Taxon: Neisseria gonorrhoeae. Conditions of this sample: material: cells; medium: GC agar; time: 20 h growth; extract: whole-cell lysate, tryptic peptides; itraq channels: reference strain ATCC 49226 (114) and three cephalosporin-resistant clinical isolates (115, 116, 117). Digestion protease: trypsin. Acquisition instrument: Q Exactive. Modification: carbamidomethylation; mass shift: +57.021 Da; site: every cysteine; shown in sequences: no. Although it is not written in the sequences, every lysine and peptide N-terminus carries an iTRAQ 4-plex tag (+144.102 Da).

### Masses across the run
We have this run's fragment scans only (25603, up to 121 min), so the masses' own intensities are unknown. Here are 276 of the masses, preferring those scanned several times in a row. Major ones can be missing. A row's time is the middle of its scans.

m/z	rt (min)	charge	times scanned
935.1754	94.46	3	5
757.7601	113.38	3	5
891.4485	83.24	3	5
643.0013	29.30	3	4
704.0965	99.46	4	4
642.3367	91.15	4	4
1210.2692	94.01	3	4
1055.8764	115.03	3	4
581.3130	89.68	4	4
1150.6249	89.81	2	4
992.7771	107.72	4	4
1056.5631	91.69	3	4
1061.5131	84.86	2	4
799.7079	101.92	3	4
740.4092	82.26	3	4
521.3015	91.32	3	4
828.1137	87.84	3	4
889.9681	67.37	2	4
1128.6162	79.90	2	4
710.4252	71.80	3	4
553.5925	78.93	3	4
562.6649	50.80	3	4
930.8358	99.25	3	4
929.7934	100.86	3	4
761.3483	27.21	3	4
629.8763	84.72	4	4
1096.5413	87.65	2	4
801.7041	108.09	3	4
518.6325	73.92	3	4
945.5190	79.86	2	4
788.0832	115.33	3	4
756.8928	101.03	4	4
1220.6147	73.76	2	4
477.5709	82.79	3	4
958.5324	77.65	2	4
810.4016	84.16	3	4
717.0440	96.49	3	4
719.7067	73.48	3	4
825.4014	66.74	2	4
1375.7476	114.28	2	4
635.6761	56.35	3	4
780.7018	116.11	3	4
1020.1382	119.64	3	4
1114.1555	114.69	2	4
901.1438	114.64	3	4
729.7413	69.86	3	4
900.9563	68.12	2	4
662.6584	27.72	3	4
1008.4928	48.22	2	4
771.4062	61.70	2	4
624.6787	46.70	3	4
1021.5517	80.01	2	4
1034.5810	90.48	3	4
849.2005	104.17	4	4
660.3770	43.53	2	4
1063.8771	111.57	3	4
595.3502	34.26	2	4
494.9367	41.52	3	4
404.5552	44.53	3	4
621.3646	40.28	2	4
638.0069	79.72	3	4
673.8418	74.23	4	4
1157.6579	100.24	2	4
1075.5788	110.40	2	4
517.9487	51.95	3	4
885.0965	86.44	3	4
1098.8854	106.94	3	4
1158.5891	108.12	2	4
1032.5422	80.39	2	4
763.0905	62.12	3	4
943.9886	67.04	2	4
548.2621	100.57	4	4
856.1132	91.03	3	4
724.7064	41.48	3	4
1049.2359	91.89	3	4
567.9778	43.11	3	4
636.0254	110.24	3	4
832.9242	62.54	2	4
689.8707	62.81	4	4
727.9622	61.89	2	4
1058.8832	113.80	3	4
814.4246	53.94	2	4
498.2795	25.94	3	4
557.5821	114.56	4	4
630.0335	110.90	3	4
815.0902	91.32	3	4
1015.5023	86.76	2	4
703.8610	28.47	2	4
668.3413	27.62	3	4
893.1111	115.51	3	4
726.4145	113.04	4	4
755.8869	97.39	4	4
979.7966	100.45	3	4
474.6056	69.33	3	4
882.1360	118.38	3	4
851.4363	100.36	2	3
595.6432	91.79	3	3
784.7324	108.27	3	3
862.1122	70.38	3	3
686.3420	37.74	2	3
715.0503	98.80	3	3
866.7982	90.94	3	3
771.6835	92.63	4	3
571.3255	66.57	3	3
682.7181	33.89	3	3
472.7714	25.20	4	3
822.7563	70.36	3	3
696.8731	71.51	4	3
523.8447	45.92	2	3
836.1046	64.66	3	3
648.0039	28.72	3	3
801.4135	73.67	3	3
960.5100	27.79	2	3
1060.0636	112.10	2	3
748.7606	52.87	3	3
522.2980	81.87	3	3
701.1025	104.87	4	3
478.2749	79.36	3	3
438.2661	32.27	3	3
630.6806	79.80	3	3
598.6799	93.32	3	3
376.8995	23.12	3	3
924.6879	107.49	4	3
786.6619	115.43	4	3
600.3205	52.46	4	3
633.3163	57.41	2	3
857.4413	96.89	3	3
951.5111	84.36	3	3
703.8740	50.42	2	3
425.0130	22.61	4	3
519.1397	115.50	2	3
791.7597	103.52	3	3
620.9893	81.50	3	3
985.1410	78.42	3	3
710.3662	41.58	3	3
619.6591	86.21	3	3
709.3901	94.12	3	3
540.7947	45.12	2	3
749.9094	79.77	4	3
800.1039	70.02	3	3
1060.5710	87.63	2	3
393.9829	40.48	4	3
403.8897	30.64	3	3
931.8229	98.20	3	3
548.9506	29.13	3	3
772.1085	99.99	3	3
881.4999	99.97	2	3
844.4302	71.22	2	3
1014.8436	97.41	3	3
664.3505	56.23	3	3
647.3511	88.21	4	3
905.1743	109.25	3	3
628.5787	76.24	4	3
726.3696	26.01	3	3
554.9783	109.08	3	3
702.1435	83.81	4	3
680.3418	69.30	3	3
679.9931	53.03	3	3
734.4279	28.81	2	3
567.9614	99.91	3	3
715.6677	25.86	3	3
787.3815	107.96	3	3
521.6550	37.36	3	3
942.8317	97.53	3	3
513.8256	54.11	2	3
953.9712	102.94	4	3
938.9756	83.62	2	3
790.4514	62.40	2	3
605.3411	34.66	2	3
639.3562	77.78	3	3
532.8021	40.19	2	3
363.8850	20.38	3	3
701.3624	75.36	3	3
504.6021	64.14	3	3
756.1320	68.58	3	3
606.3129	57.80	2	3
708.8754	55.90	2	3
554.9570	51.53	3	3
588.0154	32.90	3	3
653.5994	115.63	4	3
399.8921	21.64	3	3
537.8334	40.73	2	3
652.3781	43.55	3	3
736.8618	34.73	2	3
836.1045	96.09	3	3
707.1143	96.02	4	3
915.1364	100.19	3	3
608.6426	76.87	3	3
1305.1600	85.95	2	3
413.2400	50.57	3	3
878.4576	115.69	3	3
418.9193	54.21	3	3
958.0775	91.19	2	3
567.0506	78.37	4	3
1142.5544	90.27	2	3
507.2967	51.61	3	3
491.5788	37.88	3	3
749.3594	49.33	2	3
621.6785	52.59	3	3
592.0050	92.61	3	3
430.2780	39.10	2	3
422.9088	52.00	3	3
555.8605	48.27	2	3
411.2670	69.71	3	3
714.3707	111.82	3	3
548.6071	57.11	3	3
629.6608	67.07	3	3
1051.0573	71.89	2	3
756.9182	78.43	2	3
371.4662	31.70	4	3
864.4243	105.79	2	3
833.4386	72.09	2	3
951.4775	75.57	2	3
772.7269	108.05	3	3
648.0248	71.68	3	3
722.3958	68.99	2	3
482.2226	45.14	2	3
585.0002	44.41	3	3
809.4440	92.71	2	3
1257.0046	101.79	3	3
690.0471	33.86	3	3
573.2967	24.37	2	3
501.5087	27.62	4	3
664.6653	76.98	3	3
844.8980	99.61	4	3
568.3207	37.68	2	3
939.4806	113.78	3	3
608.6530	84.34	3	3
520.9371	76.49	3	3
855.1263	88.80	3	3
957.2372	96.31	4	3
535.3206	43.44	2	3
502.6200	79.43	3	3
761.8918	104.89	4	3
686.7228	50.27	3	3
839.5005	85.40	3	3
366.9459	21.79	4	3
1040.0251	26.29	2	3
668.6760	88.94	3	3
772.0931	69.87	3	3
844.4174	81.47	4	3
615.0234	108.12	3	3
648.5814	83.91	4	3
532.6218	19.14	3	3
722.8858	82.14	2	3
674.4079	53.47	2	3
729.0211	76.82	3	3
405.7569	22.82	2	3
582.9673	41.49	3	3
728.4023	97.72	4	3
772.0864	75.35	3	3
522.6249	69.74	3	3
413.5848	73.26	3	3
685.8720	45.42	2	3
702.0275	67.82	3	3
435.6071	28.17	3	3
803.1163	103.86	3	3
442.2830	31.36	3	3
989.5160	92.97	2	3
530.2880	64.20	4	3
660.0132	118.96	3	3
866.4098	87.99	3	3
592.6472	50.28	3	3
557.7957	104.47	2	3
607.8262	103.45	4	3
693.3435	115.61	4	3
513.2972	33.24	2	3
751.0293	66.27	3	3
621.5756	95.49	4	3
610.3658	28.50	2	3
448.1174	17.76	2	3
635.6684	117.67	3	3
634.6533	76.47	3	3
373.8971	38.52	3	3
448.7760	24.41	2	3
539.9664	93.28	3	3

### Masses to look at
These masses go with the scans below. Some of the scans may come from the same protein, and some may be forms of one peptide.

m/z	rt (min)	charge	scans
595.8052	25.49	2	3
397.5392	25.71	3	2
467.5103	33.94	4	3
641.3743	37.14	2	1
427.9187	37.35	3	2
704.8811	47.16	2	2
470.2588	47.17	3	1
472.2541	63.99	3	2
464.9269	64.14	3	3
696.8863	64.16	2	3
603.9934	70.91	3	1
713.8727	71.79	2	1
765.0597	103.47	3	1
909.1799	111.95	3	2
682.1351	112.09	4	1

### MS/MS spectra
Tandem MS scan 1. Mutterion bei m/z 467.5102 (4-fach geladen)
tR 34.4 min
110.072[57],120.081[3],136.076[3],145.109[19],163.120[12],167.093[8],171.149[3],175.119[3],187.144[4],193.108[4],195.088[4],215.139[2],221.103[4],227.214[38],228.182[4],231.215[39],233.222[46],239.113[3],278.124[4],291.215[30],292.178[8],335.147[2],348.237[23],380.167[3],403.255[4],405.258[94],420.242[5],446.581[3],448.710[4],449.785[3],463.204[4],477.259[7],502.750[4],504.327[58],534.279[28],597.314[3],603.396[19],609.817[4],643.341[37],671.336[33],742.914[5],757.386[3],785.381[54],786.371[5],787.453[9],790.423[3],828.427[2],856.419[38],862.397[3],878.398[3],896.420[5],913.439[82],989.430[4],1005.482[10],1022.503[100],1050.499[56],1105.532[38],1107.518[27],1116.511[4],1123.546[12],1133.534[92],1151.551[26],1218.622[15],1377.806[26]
Assignments:
| m/z | ion |
|---|---|
| 291.22 | y1 |
| 348.24 | y2 |
| 405.26 | y3 |
| 504.33 | y4 |
| 603.40 | y5 |
| 292.18 | b1 |
| 477.26 | b3 |
| 534.28 | b4 |
| 671.34 | b5 |
| 785.38 | b6 |
| 856.42 | b7 |
| 913.44 | b8 |
| 1050.50 | b9 |
| 1151.55 | b10 |
| 896.42 | b8-NH3 |
| 448.71 | b8-NH3++ |
| 1133.53 | b10-H2O |
| 643.34 | a5 |
| 757.39 | a6 |
| 828.43 | a7 |
| 1022.50 | a9 |
| 1123.55 | a10 |
| 167.09 | int(GH-CO) |
| 187.14 | int(TL-CO) |
| 195.09 | int(GH) |
| 215.14 | int(TL) |
| 221.10 | int(HT-H2O) |
| 239.11 | int(HT) |
| 380.17 | int(QGGH) |
| 110.07 | Imm-H |
| 120.08 | Imm-F |
| 145.11 | tag ion |
Peptide call: FQGGHNAGHTLVVGGK (confidence 0.99)
Protein: Adenylosuccinate synthetase (purA, Q5F9J5)

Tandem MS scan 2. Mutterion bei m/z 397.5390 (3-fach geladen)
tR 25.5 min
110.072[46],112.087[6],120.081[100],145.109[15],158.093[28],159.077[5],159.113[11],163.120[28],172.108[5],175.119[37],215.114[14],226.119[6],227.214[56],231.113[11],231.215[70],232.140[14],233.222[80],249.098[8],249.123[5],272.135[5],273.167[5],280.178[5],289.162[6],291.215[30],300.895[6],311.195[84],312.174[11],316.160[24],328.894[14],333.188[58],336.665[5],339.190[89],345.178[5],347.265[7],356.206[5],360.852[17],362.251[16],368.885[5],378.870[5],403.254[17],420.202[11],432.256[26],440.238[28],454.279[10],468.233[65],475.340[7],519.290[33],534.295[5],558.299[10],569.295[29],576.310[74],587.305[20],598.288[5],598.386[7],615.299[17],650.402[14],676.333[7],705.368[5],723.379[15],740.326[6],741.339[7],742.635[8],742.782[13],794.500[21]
Assignments:
| m/z | ion |
|---|---|
| 175.12 | y1 |
| 232.14 | y2 |
| 333.19 | y3 |
| 432.26 | y4 |
| 519.29 | y5 |
| 576.31 | y6 |
| 723.38 | y7 |
| 339.19 | b2 |
| 468.23 | b3 |
| 615.30 | b4 |
| 336.67 | b5++ |
| 158.09 | y1-NH3 |
| 215.11 | y2-NH3 |
| 316.16 | y3-NH3 |
| 558.30 | y6-H2O |
| 705.37 | y7-H2O |
| 741.34 | b6-H2O |
| 311.20 | a2 |
| 440.24 | a3 |
| 587.31 | a4 |
| 159.08 | int(TG) |
| 345.18 | int(GSVT) |
| 110.07 | Imm-H |
| 112.09 | Imm-R-NH3 |
| 120.08 | Imm-F |
| 145.11 | tag ion |
Peptide call: GHEFGSVTGR (confidence 0.99)
Protein: Adenylosuccinate synthetase (purA, Q5F9J5)

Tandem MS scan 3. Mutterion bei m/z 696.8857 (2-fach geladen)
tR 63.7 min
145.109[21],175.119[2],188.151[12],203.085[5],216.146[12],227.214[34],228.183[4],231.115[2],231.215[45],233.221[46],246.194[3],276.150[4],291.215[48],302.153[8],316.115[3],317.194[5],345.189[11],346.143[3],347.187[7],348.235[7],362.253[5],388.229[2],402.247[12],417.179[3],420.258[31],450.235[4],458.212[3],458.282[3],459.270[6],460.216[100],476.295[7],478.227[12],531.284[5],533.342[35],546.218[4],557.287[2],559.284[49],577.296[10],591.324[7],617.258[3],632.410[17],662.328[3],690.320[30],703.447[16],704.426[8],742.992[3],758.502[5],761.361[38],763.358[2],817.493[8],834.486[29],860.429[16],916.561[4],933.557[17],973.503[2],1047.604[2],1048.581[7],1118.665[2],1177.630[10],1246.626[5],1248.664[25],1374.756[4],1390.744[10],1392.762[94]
Assignments:
| m/z | ion |
|---|---|
| 291.22 | y1 |
| 420.26 | y2 |
| 533.34 | y3 |
| 632.41 | y4 |
| 703.45 | y5 |
| 834.49 | y6 |
| 933.56 | y7 |
| 1048.58 | y8 |
| 1177.63 | y9 |
| 216.15 | b1 |
| 345.19 | b2 |
| 460.22 | b3 |
| 559.28 | b4 |
| 690.32 | b5 |
| 761.36 | b6 |
| 860.43 | b7 |
| 402.25 | y2-H2O |
| 188.15 | a1 |
| 317.19 | a2 |
| 662.33 | a5 |
| 1392.76 | precursor |
| 203.09 | int(MA) |
| 231.12 | int(VM) |
| 302.15 | int(VMA) |
| 346.14 | int(DVM) |
| 417.18 | int(DVMA) |
| 145.11 | tag ion |
Peptide call: AEDVMAVIEK (confidence 0.99)
Protein: Adenylosuccinate synthetase (purA, Q5F9J5)
Another precursor seems to contribute: MAMVLIDQGK (2+, m/z 697.39): b2 347.19, y2 348.24, y3 476.30, b3 478.23, b4 577.30, y4 591.32, y6 817.49, y7 916.56, y8 1047.60

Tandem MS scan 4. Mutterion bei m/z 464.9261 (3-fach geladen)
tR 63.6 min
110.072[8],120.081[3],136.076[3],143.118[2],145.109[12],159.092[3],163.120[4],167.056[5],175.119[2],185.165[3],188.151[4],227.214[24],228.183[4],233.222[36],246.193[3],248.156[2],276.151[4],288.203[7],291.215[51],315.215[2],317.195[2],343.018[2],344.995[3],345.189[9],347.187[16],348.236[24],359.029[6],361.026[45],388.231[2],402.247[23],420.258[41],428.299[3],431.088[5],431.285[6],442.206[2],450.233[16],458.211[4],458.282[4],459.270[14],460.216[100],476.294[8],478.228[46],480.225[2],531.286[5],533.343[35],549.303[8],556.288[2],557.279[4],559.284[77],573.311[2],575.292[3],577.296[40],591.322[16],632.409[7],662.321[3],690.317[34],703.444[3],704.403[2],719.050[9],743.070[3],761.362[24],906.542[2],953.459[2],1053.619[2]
Same neutral mass as scan 3, at another charge and at about the same time. Shared peaks include that scan's b3, b4, b6, y1, y2, y3, y4 and y5.
Assignments:
| m/z | ion |
|---|---|
| 291.22 | y1 |
| 420.26 | y2 |
| 533.34 | y3 |
| 632.41 | y4 |
| 703.44 | y5 |
| 345.19 | b2 |
| 460.22 | b3 |
| 559.28 | b4 |
| 761.36 | b6 |
| 402.25 | y2-H2O |
| 442.21 | b3-H2O |
| 188.15 | a1 |
| 317.20 | a2 |
| 531.29 | a4 |
| 145.11 | tag ion |
Peptide call: AEDVMAVIEK (confidence 0.99)
Protein: Adenylosuccinate synthetase (purA, Q5F9J5)
Another precursor seems to contribute: MAMVLIDQGK (3+, m/z 465.26): b2 347.19, y2 348.24, y3 476.29, b3 478.23, b4 577.30, y4 591.32, y5 704.40

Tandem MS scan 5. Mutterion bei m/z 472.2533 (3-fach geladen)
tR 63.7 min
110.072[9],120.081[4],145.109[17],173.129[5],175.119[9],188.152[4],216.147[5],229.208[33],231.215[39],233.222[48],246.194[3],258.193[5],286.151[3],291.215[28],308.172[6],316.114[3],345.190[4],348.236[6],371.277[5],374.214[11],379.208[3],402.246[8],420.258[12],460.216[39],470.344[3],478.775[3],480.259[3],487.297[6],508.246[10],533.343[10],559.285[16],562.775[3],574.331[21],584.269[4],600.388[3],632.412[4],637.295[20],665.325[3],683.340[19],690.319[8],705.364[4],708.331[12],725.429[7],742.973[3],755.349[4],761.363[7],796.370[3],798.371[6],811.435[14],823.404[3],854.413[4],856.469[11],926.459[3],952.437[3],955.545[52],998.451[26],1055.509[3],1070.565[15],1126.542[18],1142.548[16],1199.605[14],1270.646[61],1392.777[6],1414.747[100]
Assignments: -
Peptide call: not identified

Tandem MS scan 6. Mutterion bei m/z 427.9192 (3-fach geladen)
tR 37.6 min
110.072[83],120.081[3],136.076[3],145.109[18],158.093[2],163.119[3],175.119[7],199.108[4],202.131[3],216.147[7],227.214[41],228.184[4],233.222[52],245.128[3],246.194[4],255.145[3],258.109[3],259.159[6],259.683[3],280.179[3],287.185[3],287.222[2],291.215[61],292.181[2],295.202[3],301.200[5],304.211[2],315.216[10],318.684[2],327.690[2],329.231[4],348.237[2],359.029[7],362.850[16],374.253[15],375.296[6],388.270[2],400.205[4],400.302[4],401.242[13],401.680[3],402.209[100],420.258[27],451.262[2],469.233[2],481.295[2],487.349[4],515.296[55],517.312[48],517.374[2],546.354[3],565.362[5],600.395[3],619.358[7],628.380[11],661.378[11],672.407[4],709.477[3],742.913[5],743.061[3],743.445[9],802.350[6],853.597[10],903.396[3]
Assignments:
| m/z | ion |
|---|---|
| 291.22 | y1 |
| 420.26 | y2 |
| 517.31 | y3 |
| 259.16 | y3++ |
| 327.69 | y4++ |
| 216.15 | b1 |
| 287.19 | b2 |
| 402.21 | b3 |
| 515.30 | b4 |
| 628.38 | b5 |
| 318.68 | y4-H2O++ |
| 110.07 | Imm-H |
| 145.11 | tag ion |
Peptide call: AADLLHPEK (confidence 0.99)
Protein: Adenylosuccinate synthetase (purA, Q5F9J5)

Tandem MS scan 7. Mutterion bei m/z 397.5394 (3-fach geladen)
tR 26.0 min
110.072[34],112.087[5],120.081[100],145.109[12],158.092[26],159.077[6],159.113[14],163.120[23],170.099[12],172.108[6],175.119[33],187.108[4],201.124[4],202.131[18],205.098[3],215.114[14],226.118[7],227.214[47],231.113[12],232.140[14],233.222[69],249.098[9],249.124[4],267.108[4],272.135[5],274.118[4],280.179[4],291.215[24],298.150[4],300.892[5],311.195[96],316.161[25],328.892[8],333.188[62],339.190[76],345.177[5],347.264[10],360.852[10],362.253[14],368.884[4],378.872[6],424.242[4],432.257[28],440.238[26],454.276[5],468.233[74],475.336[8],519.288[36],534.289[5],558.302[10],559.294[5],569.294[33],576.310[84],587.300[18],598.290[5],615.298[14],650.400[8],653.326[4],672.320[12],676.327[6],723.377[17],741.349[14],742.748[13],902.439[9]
Same precursor as scan 2. Recurring here: that scan's b4, y1, y2, y3, y4, y5, y6 and y7.
Assignments:
| m/z | ion |
|---|---|
| 175.12 | y1 |
| 232.14 | y2 |
| 333.19 | y3 |
| 432.26 | y4 |
| 519.29 | y5 |
| 576.31 | y6 |
| 723.38 | y7 |
| 202.13 | b1 |
| 339.19 | b2 |
| 170.10 | b2++ |
| 468.23 | b3 |
| 615.30 | b4 |
| 672.32 | b5 |
| 158.09 | y1-NH3 |
| 215.11 | y2-NH3 |
| 316.16 | y3-NH3 |
| 558.30 | y6-H2O |
| 741.35 | b6-H2O |
| 311.20 | a2 |
| 440.24 | a3 |
| 159.08 | int(TG) |
| 159.11 | int(SV-CO) |
| 187.11 | int(SV) |
| 201.12 | int(VT) |
| 205.10 | int(FG) |
| 249.10 | int(HE-H2O) |
| 267.11 | int(HE) |
| 345.18 | int(GSVT) |
| 110.07 | Imm-H |
| 112.09 | Imm-R-NH3 |
| 120.08 | Imm-F |
| 145.11 | tag ion |
Peptide call: GHEFGSVTGR (confidence 0.99)
Protein: Adenylosuccinate synthetase (purA, Q5F9J5)

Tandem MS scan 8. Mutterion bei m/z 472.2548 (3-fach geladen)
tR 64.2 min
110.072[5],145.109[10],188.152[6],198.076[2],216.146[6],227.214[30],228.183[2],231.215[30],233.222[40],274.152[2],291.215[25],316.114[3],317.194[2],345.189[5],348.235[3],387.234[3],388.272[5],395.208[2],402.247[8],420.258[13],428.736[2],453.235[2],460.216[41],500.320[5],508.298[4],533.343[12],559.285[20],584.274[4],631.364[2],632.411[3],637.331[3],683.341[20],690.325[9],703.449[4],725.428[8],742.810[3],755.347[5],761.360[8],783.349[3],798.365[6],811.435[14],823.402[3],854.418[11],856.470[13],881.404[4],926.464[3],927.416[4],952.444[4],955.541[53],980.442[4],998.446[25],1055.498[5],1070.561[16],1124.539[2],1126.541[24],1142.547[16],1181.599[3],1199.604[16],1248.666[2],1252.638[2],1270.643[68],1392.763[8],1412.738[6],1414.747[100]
Assignments: -
Peptide call: not identified

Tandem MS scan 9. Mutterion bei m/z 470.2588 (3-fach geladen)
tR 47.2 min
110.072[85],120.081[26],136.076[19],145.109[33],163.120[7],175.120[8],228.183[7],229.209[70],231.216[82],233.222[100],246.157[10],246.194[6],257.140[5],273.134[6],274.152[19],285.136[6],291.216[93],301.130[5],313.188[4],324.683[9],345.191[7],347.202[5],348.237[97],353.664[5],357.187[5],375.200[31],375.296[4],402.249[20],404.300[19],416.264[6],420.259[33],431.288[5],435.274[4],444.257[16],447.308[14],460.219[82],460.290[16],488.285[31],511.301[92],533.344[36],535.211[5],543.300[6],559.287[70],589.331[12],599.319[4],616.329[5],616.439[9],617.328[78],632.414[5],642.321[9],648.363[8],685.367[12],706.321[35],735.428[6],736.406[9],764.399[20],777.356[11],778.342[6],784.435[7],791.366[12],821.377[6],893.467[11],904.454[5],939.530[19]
Against scan 3, this peptide measures about 16.00 Da heavier. The peaks in common include that scan's b2, b3, b4, y1, y2, y3 and y4. Shifted by that mass: that scan's b5 to 706.32, b6 to 777.36.
Assignments:
| m/z | ion |
|---|---|
| 291.22 | y1 |
| 420.26 | y2 |
| 533.34 | y3 |
| 632.41 | y4 |
| 345.19 | b2 |
| 460.22 | b3 |
| 559.29 | b4 |
| 706.32 | b5 |
| 777.36 | b6 |
| 402.25 | y2-H2O |
| 642.32 | b5-CH4SO |
| 145.11 | tag ion |
Peptide call: AEDVM(+15.99)AVIEK (confidence 0.98)
Protein: Adenylosuccinate synthetase (purA, Q5F9J5)
Another precursor seems to contribute: ETLEFHYGK (3+, m/z 471.25): y2 348.24, b2 375.20, b3 488.29, y3 511.30, b4 617.33, y4 648.36, b5 764.40

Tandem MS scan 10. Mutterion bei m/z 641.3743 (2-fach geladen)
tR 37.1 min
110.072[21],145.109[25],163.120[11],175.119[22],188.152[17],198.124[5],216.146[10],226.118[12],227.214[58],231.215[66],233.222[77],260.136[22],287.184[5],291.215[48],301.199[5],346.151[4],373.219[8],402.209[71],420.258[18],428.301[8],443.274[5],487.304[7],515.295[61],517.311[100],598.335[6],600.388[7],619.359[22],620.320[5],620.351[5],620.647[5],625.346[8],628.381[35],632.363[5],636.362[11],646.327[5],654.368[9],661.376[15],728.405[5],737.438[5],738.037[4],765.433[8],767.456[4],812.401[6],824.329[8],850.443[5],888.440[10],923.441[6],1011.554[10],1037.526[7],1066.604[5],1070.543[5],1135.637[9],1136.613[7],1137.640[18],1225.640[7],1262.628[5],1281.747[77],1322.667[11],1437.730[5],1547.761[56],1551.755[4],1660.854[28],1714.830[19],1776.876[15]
The same neutral mass as scan 6, in a different charge state and at about the same time. Shared peaks include scan 6's b1, b2, b3, b4, b5, y1, y2 and y3.
Assignments:
| m/z | ion |
|---|---|
| 291.22 | y1 |
| 420.26 | y2 |
| 517.31 | y3 |
| 654.37 | y4 |
| 767.46 | y5 |
| 1066.60 | y8 |
| 216.15 | b1 |
| 287.18 | b2 |
| 402.21 | b3 |
| 515.30 | b4 |
| 628.38 | b5 |
| 765.43 | b6 |
| 636.36 | y4-H2O |
| 188.15 | a1 |
| 487.30 | a4 |
| 600.39 | a5 |
| 632.36 | precursor-H2O++ |
| 1281.75 | precursor |
| 110.07 | Imm-H |
| 145.11 | tag ion |
Peptide call: AADLLHPEK (confidence 0.99)
Protein: Adenylosuccinate synthetase (purA, Q5F9J5)

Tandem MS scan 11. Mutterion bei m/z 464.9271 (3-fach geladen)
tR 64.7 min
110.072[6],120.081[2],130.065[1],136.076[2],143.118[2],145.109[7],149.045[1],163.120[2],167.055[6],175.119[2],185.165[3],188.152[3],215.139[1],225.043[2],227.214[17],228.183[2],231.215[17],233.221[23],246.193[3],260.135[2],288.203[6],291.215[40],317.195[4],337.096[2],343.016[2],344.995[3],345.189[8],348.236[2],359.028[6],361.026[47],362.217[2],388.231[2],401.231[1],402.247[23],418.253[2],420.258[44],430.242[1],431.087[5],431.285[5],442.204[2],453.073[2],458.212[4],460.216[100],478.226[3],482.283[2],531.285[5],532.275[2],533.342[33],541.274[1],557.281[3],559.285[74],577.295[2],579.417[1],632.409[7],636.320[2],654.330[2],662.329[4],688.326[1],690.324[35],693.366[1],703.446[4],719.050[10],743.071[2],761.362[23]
Same neutral mass as scan 3, in a different charge state. Recurring here: that scan's b4, b5, b6, y1, y2, y3, y4 and y5.
Assignments:
| m/z | ion |
|---|---|
| 291.22 | y1 |
| 420.26 | y2 |
| 533.34 | y3 |
| 632.41 | y4 |
| 703.45 | y5 |
| 345.19 | b2 |
| 460.22 | b3 |
| 559.29 | b4 |
| 690.32 | b5 |
| 761.36 | b6 |
| 402.25 | y2-H2O |
| 442.20 | b3-H2O |
| 541.27 | b4-H2O |
| 188.15 | a1 |
| 317.20 | a2 |
| 662.33 | a5 |
| 145.11 | tag ion |
Peptide call: AEDVMAVIEK (confidence 0.99)
Protein: Adenylosuccinate synthetase (purA, Q5F9J5)

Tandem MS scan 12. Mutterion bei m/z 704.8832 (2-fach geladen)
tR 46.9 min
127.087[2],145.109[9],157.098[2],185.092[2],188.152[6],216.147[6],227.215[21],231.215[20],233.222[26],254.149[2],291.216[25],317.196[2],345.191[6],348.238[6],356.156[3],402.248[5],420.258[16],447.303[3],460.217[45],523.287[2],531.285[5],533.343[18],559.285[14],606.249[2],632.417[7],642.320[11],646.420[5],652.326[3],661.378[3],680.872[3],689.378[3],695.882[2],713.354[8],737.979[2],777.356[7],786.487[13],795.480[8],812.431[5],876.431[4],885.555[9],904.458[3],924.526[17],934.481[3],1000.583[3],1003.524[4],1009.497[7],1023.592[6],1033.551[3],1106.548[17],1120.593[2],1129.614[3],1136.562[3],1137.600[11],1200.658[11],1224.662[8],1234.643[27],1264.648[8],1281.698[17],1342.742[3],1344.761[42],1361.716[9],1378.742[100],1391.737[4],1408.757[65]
The same neutral mass as scan 9, at another charge and at about the same time. The peaks in common include that scan's b2, b3, b4, b6, y1, y2, y3 and y4.
Assignments:
| m/z | ion |
|---|---|
| 291.22 | y1 |
| 420.26 | y2 |
| 533.34 | y3 |
| 632.42 | y4 |
| 216.15 | b1 |
| 345.19 | b2 |
| 460.22 | b3 |
| 559.29 | b4 |
| 777.36 | b6 |
| 876.43 | b7 |
| 402.25 | y2-H2O |
| 786.49 | y6-CH4SO |
| 885.56 | y7-CH4SO |
| 1000.58 | y8-CH4SO |
| 642.32 | b5-CH4SO |
| 812.43 | b7-CH4SO |
| 188.15 | a1 |
| 317.20 | a2 |
| 695.88 | precursor-H2O++ |
| 1408.76 | precursor |
| 145.11 | tag ion |
Peptide call: AEDVM(+15.99)AVIEK (confidence 0.99)
Protein: Adenylosuccinate synthetase (purA, Q5F9J5)

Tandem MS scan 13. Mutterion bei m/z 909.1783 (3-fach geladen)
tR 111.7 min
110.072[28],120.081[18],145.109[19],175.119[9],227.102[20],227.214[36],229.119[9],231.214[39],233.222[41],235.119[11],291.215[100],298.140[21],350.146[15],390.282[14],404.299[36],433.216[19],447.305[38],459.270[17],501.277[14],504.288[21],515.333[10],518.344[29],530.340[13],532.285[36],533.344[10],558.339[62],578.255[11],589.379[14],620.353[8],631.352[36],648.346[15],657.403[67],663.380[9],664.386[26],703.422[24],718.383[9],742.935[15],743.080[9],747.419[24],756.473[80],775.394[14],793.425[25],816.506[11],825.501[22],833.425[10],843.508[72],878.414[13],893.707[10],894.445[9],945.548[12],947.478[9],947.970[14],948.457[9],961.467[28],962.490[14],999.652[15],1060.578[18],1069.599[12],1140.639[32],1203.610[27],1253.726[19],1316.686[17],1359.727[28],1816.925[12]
Assignments:
| m/z | ion |
|---|---|
| 291.22 | y1 |
| 390.28 | y2 |
| 447.31 | y3 |
| 518.34 | y4 |
| 589.38 | y5 |
| 703.42 | y6 |
| 816.51 | y7 |
| 945.55 | y8 |
| 1060.58 | y9 |
| 1359.73 | y12 |
| 459.27 | b4 |
| 558.34 | b5 |
| 657.40 | b6 |
| 756.47 | b7 |
| 843.51 | b8 |
| 1069.60 | b10 |
| 1140.64 | b11 |
| 1253.73 | b12 |
| 825.50 | b8-H2O |
| 530.34 | a5 |
| 227.10 | int(PE) |
| 229.12 | int(ID) |
| 298.14 | int(PEA) |
| 145.11 | tag ion |
Peptide call: IGSGVVVSPEALLGEIDELNAAGVK (confidence 0.99)
Protein: Adenylosuccinate synthetase (purA, Q5F9J5)

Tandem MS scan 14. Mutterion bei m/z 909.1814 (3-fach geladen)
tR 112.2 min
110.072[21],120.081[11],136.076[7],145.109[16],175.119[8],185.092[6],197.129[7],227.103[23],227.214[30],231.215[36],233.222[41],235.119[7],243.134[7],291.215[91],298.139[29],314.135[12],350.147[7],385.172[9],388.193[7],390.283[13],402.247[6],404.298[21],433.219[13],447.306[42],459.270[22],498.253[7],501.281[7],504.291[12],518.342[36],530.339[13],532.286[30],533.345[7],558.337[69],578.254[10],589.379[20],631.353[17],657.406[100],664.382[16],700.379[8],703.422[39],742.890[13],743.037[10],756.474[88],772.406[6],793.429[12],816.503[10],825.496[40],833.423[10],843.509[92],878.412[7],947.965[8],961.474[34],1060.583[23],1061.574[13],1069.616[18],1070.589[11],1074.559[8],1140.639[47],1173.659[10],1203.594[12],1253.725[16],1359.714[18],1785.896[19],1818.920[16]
The same precursor as scan 13. Shared peaks include scan 13's y2, y3, y4, y5, y6, y7, y9 and y12.
Assignments:
| m/z | ion |
|---|---|
| 291.22 | y1 |
| 390.28 | y2 |
| 447.31 | y3 |
| 518.34 | y4 |
| 589.38 | y5 |
| 703.42 | y6 |
| 816.50 | y7 |
| 1060.58 | y9 |
| 1173.66 | y10 |
| 1359.71 | y12 |
| 402.25 | b3 |
| 459.27 | b4 |
| 558.34 | b5 |
| 657.41 | b6 |
| 756.47 | b7 |
| 843.51 | b8 |
| 1140.64 | b11 |
| 1253.73 | b12 |
| 825.50 | b8-H2O |
| 530.34 | a5 |
| 185.09 | int(SP) |
| 227.10 | int(PE) |
| 243.13 | int(EI) |
| 298.14 | int(PEA) |
| 314.14 | int(SPE) |
| 385.17 | int(SPEA) |
| 145.11 | tag ion |
Peptide call: IGSGVVVSPEALLGEIDELNAAGVK (confidence 0.99)
Protein: Adenylosuccinate synthetase (purA, Q5F9J5)

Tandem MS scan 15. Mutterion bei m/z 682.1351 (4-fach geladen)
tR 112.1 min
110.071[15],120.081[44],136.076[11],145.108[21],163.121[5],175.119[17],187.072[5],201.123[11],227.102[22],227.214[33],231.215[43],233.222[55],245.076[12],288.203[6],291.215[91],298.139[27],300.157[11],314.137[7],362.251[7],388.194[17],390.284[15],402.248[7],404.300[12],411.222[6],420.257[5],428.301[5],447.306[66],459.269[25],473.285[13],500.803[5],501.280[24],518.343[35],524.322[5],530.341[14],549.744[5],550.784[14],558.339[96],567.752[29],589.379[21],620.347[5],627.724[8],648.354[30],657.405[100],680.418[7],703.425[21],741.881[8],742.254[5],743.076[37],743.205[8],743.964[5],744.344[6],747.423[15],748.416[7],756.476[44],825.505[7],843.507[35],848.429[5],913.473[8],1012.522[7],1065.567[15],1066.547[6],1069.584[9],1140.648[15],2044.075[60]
Same neutral mass as scan 13, at another charge and at about the same time. Shared peaks include that scan's b8, b11, y1, y2, y3, y4, y5 and y6.
Assignments:
| m/z | ion |
|---|---|
| 291.22 | y1 |
| 390.28 | y2 |
| 447.31 | y3 |
| 518.34 | y4 |
| 589.38 | y5 |
| 703.43 | y6 |
| 402.25 | b3 |
| 459.27 | b4 |
| 558.34 | b5 |
| 657.41 | b6 |
| 756.48 | b7 |
| 843.51 | b8 |
| 1140.65 | b11 |
| 530.34 | a5 |
| 187.07 | int(GE) |
| 227.10 | int(PE) |
| 245.08 | int(DE) |
| 298.14 | int(PEA) |
| 300.16 | int(LGE) |
| 314.14 | int(SPE) |
| 411.22 | int(PEAL) |
| 145.11 | tag ion |
Peptide call: IGSGVVVSPEALLGEIDELNAAGVK (confidence 0.99)
Protein: Adenylosuccinate synthetase (purA, Q5F9J5)

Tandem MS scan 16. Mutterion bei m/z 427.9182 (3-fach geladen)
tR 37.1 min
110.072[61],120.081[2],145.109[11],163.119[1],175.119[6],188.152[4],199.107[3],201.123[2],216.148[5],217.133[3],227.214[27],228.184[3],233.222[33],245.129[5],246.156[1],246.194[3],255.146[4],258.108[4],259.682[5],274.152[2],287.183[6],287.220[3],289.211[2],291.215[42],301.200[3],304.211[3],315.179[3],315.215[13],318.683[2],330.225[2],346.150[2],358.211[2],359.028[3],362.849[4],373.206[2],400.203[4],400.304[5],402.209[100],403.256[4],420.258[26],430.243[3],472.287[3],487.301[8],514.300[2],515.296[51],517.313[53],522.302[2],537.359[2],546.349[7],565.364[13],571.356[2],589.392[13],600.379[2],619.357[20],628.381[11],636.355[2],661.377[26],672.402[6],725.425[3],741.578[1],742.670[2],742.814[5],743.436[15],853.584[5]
Same neutral mass as scan 10, at another charge and at about the same time. The peaks in common include scan 10's b1, b2, b3, b4, b5, y1, y2 and y3.
Assignments:
| m/z | ion |
|---|---|
| 291.22 | y1 |
| 420.26 | y2 |
| 517.31 | y3 |
| 216.15 | b1 |
| 287.18 | b2 |
| 402.21 | b3 |
| 515.30 | b4 |
| 628.38 | b5 |
| 636.36 | y4-H2O |
| 318.68 | y4-H2O++ |
| 188.15 | a1 |
| 487.30 | a4 |
| 110.07 | Imm-H |
| 145.11 | tag ion |
Peptide call: AADLLHPEK (confidence 0.99)
Protein: Adenylosuccinate synthetase (purA, Q5F9J5)

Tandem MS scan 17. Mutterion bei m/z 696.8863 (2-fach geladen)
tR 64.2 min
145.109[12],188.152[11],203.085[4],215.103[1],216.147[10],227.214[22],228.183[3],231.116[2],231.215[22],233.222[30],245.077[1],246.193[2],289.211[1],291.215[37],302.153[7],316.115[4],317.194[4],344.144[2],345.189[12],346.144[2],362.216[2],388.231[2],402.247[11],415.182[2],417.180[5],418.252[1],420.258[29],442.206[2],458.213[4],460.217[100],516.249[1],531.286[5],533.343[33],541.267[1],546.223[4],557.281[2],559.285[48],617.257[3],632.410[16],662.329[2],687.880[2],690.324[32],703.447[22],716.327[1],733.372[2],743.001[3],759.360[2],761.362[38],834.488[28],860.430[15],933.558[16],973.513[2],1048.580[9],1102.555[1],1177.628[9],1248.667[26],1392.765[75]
The same precursor as scan 3. Recurring here: that scan's y2, y3, y4, y5, y6, y7, y8 and y9.
Assignments:
| m/z | ion |
|---|---|
| 291.22 | y1 |
| 420.26 | y2 |
| 533.34 | y3 |
| 632.41 | y4 |
| 703.45 | y5 |
| 834.49 | y6 |
| 933.56 | y7 |
| 1048.58 | y8 |
| 1177.63 | y9 |
| 216.15 | b1 |
| 345.19 | b2 |
| 460.22 | b3 |
| 559.29 | b4 |
| 690.32 | b5 |
| 761.36 | b6 |
| 860.43 | b7 |
| 973.51 | b8 |
| 1102.56 | b9 |
| 402.25 | y2-H2O |
| 442.21 | b3-H2O |
| 188.15 | a1 |
| 317.19 | a2 |
| 531.29 | a4 |
| 662.33 | a5 |
| 733.37 | a6 |
| 687.88 | precursor-H2O++ |
| 1392.77 | precursor |
| 203.09 | int(MA) |
| 215.10 | int(DV) |
| 231.12 | int(VM) |
| 245.08 | int(ED) |
| 302.15 | int(VMA) |
| 344.14 | int(EDV) |
| 346.14 | int(DVM) |
| 417.18 | int(DVMA) |
| 145.11 | tag ion |
Peptide call: AEDVMAVIEK (confidence 0.99)
Protein: Adenylosuccinate synthetase (purA, Q5F9J5)

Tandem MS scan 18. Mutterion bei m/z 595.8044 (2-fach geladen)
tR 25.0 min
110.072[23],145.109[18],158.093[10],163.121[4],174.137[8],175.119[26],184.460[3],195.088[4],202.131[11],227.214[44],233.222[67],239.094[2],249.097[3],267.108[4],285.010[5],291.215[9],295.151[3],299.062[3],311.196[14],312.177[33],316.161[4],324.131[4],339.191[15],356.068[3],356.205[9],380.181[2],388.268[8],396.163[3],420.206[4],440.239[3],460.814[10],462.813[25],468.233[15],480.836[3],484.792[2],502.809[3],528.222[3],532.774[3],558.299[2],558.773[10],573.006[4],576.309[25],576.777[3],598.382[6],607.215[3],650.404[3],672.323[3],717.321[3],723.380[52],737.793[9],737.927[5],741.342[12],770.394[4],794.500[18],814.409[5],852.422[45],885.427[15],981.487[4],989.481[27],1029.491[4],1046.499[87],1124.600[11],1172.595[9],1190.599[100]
The same neutral mass as scan 2, at another charge and at about the same time. Recurring here: that scan's b2, b3, y1, y6 and y7.
Assignments:
| m/z | ion |
|---|---|
| 175.12 | y1 |
| 576.31 | y6 |
| 723.38 | y7 |
| 852.42 | y8 |
| 989.48 | y9 |
| 202.13 | b1 |
| 339.19 | b2 |
| 468.23 | b3 |
| 672.32 | b5 |
| 380.18 | b6++ |
| 158.09 | y1-NH3 |
| 316.16 | y3-NH3 |
| 558.30 | y6-H2O |
| 741.34 | b6-H2O |
| 174.14 | a1 |
| 311.20 | a2 |
| 440.24 | a3 |
| 1190.60 | precursor |
| 110.07 | Imm-H |
| 145.11 | tag ion |
Peptide call: GHEFGSVTGR (confidence 0.99)
Protein: Adenylosuccinate synthetase (purA, Q5F9J5)

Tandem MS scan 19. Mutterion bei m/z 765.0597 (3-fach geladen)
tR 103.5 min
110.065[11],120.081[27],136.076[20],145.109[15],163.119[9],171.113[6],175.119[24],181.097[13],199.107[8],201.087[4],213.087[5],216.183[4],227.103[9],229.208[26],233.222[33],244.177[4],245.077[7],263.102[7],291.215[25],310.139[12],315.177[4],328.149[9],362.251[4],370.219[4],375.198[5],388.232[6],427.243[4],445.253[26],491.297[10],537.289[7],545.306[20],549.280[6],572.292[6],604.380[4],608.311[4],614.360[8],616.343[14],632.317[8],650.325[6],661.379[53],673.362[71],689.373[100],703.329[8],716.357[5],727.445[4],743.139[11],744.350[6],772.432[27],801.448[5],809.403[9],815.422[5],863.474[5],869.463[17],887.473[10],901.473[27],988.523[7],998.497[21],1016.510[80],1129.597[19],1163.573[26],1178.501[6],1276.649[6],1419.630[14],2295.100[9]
Assignments:
| m/z | ion |
|---|---|
| 175.12 | y1 |
| 375.20 | y3 |
| 545.31 | y5 |
| 616.34 | y6 |
| 673.36 | y7 |
| 772.43 | y8 |
| 901.47 | y9 |
| 1163.57 | y11 |
| 244.18 | b1 |
| 388.23 | b3 |
| 445.25 | b4 |
| 689.37 | b6 |
| 887.47 | b8 |
| 1016.51 | b9 |
| 1129.60 | b10 |
| 370.22 | b3-H2O |
| 427.24 | b4-H2O |
| 869.46 | b8-H2O |
| 998.50 | b9-H2O |
| 216.18 | a1 |
| 661.38 | a6 |
| 988.52 | a9 |
| 171.11 | int(GL) |
| 181.10 | int(PT-H2O) |
| 199.11 | int(PT) |
| 201.09 | int(AE) |
| 245.08 | int(DE) |
| 263.10 | int(FD) |
| 310.14 | int(PTE-H2O) |
| 328.15 | int(PTE) |
| 703.33 | int(PTELFD) |
| 120.08 | Imm-F |
| 145.11 | tag ion |
Peptide call: VGSGPFPTELFDEVGAGLAER at M+1 (confidence 0.99)
Protein: Adenylosuccinate synthetase (purA, Q5F9J5)

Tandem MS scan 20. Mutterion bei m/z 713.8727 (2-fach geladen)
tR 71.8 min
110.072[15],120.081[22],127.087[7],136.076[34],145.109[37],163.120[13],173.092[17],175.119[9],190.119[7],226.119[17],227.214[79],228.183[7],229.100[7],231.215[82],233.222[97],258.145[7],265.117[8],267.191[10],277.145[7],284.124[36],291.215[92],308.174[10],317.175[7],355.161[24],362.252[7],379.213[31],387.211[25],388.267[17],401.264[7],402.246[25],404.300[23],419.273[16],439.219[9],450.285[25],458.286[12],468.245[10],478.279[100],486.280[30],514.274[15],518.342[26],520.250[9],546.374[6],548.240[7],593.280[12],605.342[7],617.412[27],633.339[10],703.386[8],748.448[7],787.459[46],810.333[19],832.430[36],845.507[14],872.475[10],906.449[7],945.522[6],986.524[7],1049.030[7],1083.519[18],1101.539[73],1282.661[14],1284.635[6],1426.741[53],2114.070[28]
Assignments:
| m/z | ion |
|---|---|
| 291.22 | y1 |
| 404.30 | y2 |
| 546.37 | y4 |
| 617.41 | y5 |
| 548.24 | b3 |
| 810.33 | b5 |
| 277.15 | a1 |
| 520.25 | a3 |
| 1426.74 | precursor |
| 120.08 | Imm-F |
| 145.11 | tag ion |
Peptide call: CGWFDAAALK (confidence 0.90)
Protein: Adenylosuccinate synthetase (purA, Q5F9J5)

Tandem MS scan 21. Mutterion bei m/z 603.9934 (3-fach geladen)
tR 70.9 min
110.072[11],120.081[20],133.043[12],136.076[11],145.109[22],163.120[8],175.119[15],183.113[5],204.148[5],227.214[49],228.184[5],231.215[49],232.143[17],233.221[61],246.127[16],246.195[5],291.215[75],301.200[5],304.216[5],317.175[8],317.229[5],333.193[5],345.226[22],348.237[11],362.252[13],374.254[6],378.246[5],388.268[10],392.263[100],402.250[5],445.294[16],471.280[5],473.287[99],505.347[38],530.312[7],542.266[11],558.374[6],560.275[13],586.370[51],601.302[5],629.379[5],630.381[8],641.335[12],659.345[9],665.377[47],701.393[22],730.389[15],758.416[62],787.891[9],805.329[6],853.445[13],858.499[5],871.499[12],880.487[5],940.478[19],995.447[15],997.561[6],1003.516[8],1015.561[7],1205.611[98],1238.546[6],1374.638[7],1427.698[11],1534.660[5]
Assignments:
| m/z | ion |
|---|---|
| 291.22 | y1 |
| 392.26 | y2 |
| 505.35 | y3 |
| 665.38 | y4 |
| 333.19 | y4++ |
| 853.45 | y6 |
| 940.48 | y7 |
| 232.14 | b1 |
| 345.23 | b2 |
| 473.29 | b3 |
| 586.37 | b4 |
| 374.25 | y2-H2O |
| 204.15 | a1 |
| 317.23 | a2 |
| 445.29 | a3 |
| 558.37 | a4 |
| 133.04 | Imm-C(cam) |
| 145.11 | tag ion |
Peptide call: SIQINGISGMCITK (confidence 0.90)
Protein: Adenylosuccinate synthetase (purA, Q5F9J5)

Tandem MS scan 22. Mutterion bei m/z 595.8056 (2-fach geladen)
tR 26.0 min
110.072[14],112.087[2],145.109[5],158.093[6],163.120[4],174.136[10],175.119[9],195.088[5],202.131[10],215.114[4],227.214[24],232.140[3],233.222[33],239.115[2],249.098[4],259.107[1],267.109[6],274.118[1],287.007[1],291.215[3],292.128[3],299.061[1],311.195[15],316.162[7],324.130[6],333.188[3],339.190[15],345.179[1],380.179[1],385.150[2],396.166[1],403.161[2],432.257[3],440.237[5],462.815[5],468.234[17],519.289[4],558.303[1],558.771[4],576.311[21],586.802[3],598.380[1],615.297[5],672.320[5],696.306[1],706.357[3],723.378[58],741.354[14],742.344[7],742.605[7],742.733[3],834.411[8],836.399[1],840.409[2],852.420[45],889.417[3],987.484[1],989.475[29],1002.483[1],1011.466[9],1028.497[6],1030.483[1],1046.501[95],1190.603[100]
The same neutral mass as scan 7, at another charge and at about the same time. Shared peaks include that scan's b5, y1, y2, y3, y4, y5, y6 and y7.
Assignments:
| m/z | ion |
|---|---|
| 175.12 | y1 |
| 232.14 | y2 |
| 333.19 | y3 |
| 432.26 | y4 |
| 519.29 | y5 |
| 576.31 | y6 |
| 723.38 | y7 |
| 852.42 | y8 |
| 989.48 | y9 |
| 202.13 | b1 |
| 339.19 | b2 |
| 468.23 | b3 |
| 615.30 | b4 |
| 672.32 | b5 |
| 380.18 | b6++ |
| 158.09 | y1-NH3 |
| 215.11 | y2-NH3 |
| 316.16 | y3-NH3 |
| 558.30 | y6-H2O |
| 706.36 | y7-NH3 |
| 834.41 | y8-H2O |
| 741.35 | b6-H2O |
| 840.41 | b7-H2O |
| 174.14 | a1 |
| 311.20 | a2 |
| 440.24 | a3 |
| 586.80 | precursor-H2O++ |
| 1190.60 | precursor |
| 239.12 | int(HE-CO) |
| 249.10 | int(HE-H2O) |
| 267.11 | int(HE) |
| 274.12 | int(FGS-H2O) |
| 292.13 | int(FGS) |
| 345.18 | int(GSVT) |
| 110.07 | Imm-H |
| 112.09 | Imm-R-NH3 |
| 145.11 | tag ion |
Peptide call: GHEFGSVTGR (confidence 0.99)
Protein: Adenylosuccinate synthetase (purA, Q5F9J5)

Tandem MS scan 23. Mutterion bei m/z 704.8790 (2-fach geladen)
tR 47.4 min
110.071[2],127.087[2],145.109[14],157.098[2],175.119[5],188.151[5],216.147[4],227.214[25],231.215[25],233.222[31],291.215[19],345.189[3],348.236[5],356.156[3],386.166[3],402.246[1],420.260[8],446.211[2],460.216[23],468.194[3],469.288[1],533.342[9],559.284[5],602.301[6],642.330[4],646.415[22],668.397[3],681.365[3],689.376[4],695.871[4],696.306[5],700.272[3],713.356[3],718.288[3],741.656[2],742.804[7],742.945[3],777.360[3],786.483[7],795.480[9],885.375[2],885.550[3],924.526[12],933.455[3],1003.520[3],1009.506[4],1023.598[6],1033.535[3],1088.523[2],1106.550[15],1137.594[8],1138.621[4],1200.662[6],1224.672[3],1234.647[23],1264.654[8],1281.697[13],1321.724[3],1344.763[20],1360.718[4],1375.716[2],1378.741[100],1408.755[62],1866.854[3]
The same precursor as scan 12. Shared peaks include scan 12's b1, b2, b3, b4, b6, y1, y2 and y3.
Assignments:
| m/z | ion |
|---|---|
| 291.22 | y1 |
| 420.26 | y2 |
| 533.34 | y3 |
| 216.15 | b1 |
| 345.19 | b2 |
| 460.22 | b3 |
| 559.28 | b4 |
| 777.36 | b6 |
| 402.25 | y2-H2O |
| 786.48 | y6-CH4SO |
| 885.55 | y7-CH4SO |
| 713.36 | b6-CH4SO |
| 188.15 | a1 |
| 1408.76 | precursor |
| 145.11 | tag ion |
Peptide call: AEDVM(+15.99)AVIEK (confidence 0.90)
Protein: Adenylosuccinate synthetase (purA, Q5F9J5)

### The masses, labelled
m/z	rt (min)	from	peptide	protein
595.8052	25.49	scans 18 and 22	GHEFGSVTGR	purA
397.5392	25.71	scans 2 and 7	GHEFGSVTGR	purA
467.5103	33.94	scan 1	FQGGHNAGHTLVVGGK	purA
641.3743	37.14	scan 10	AADLLHPEK	purA
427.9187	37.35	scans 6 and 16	AADLLHPEK	purA
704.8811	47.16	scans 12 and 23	AEDVM(+15.99)AVIEK	purA
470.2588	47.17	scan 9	AEDVM(+15.99)AVIEK	purA
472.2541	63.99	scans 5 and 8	not assigned	-
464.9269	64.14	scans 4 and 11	AEDVMAVIEK	purA
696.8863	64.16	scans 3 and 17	AEDVMAVIEK	purA
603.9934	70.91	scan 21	SIQINGISGMCITK	purA
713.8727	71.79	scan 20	CGWFDAAALK	purA
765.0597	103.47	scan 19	VGSGPFPTELFDEVGAGLAER at M+1	purA
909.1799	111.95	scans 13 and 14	IGSGVVVSPEALLGEIDELNAAGVK	purA
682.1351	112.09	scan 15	IGSGVVVSPEALLGEIDELNAAGVK	purA

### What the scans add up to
- Scans 1, 2, 3, 4, 6, 7, 9, 10, 11, 12, 13, 14, 15, 16, 17, 18, 19, 20, 21, 22 and 23: 8 peptides of Adenylosuccinate synthetase (purA, Q5F9J5). These scans cover residues 34-49, 69-93, 150-158, 185-194, 275-305, 309-318 and 320-333 of its 432 residues.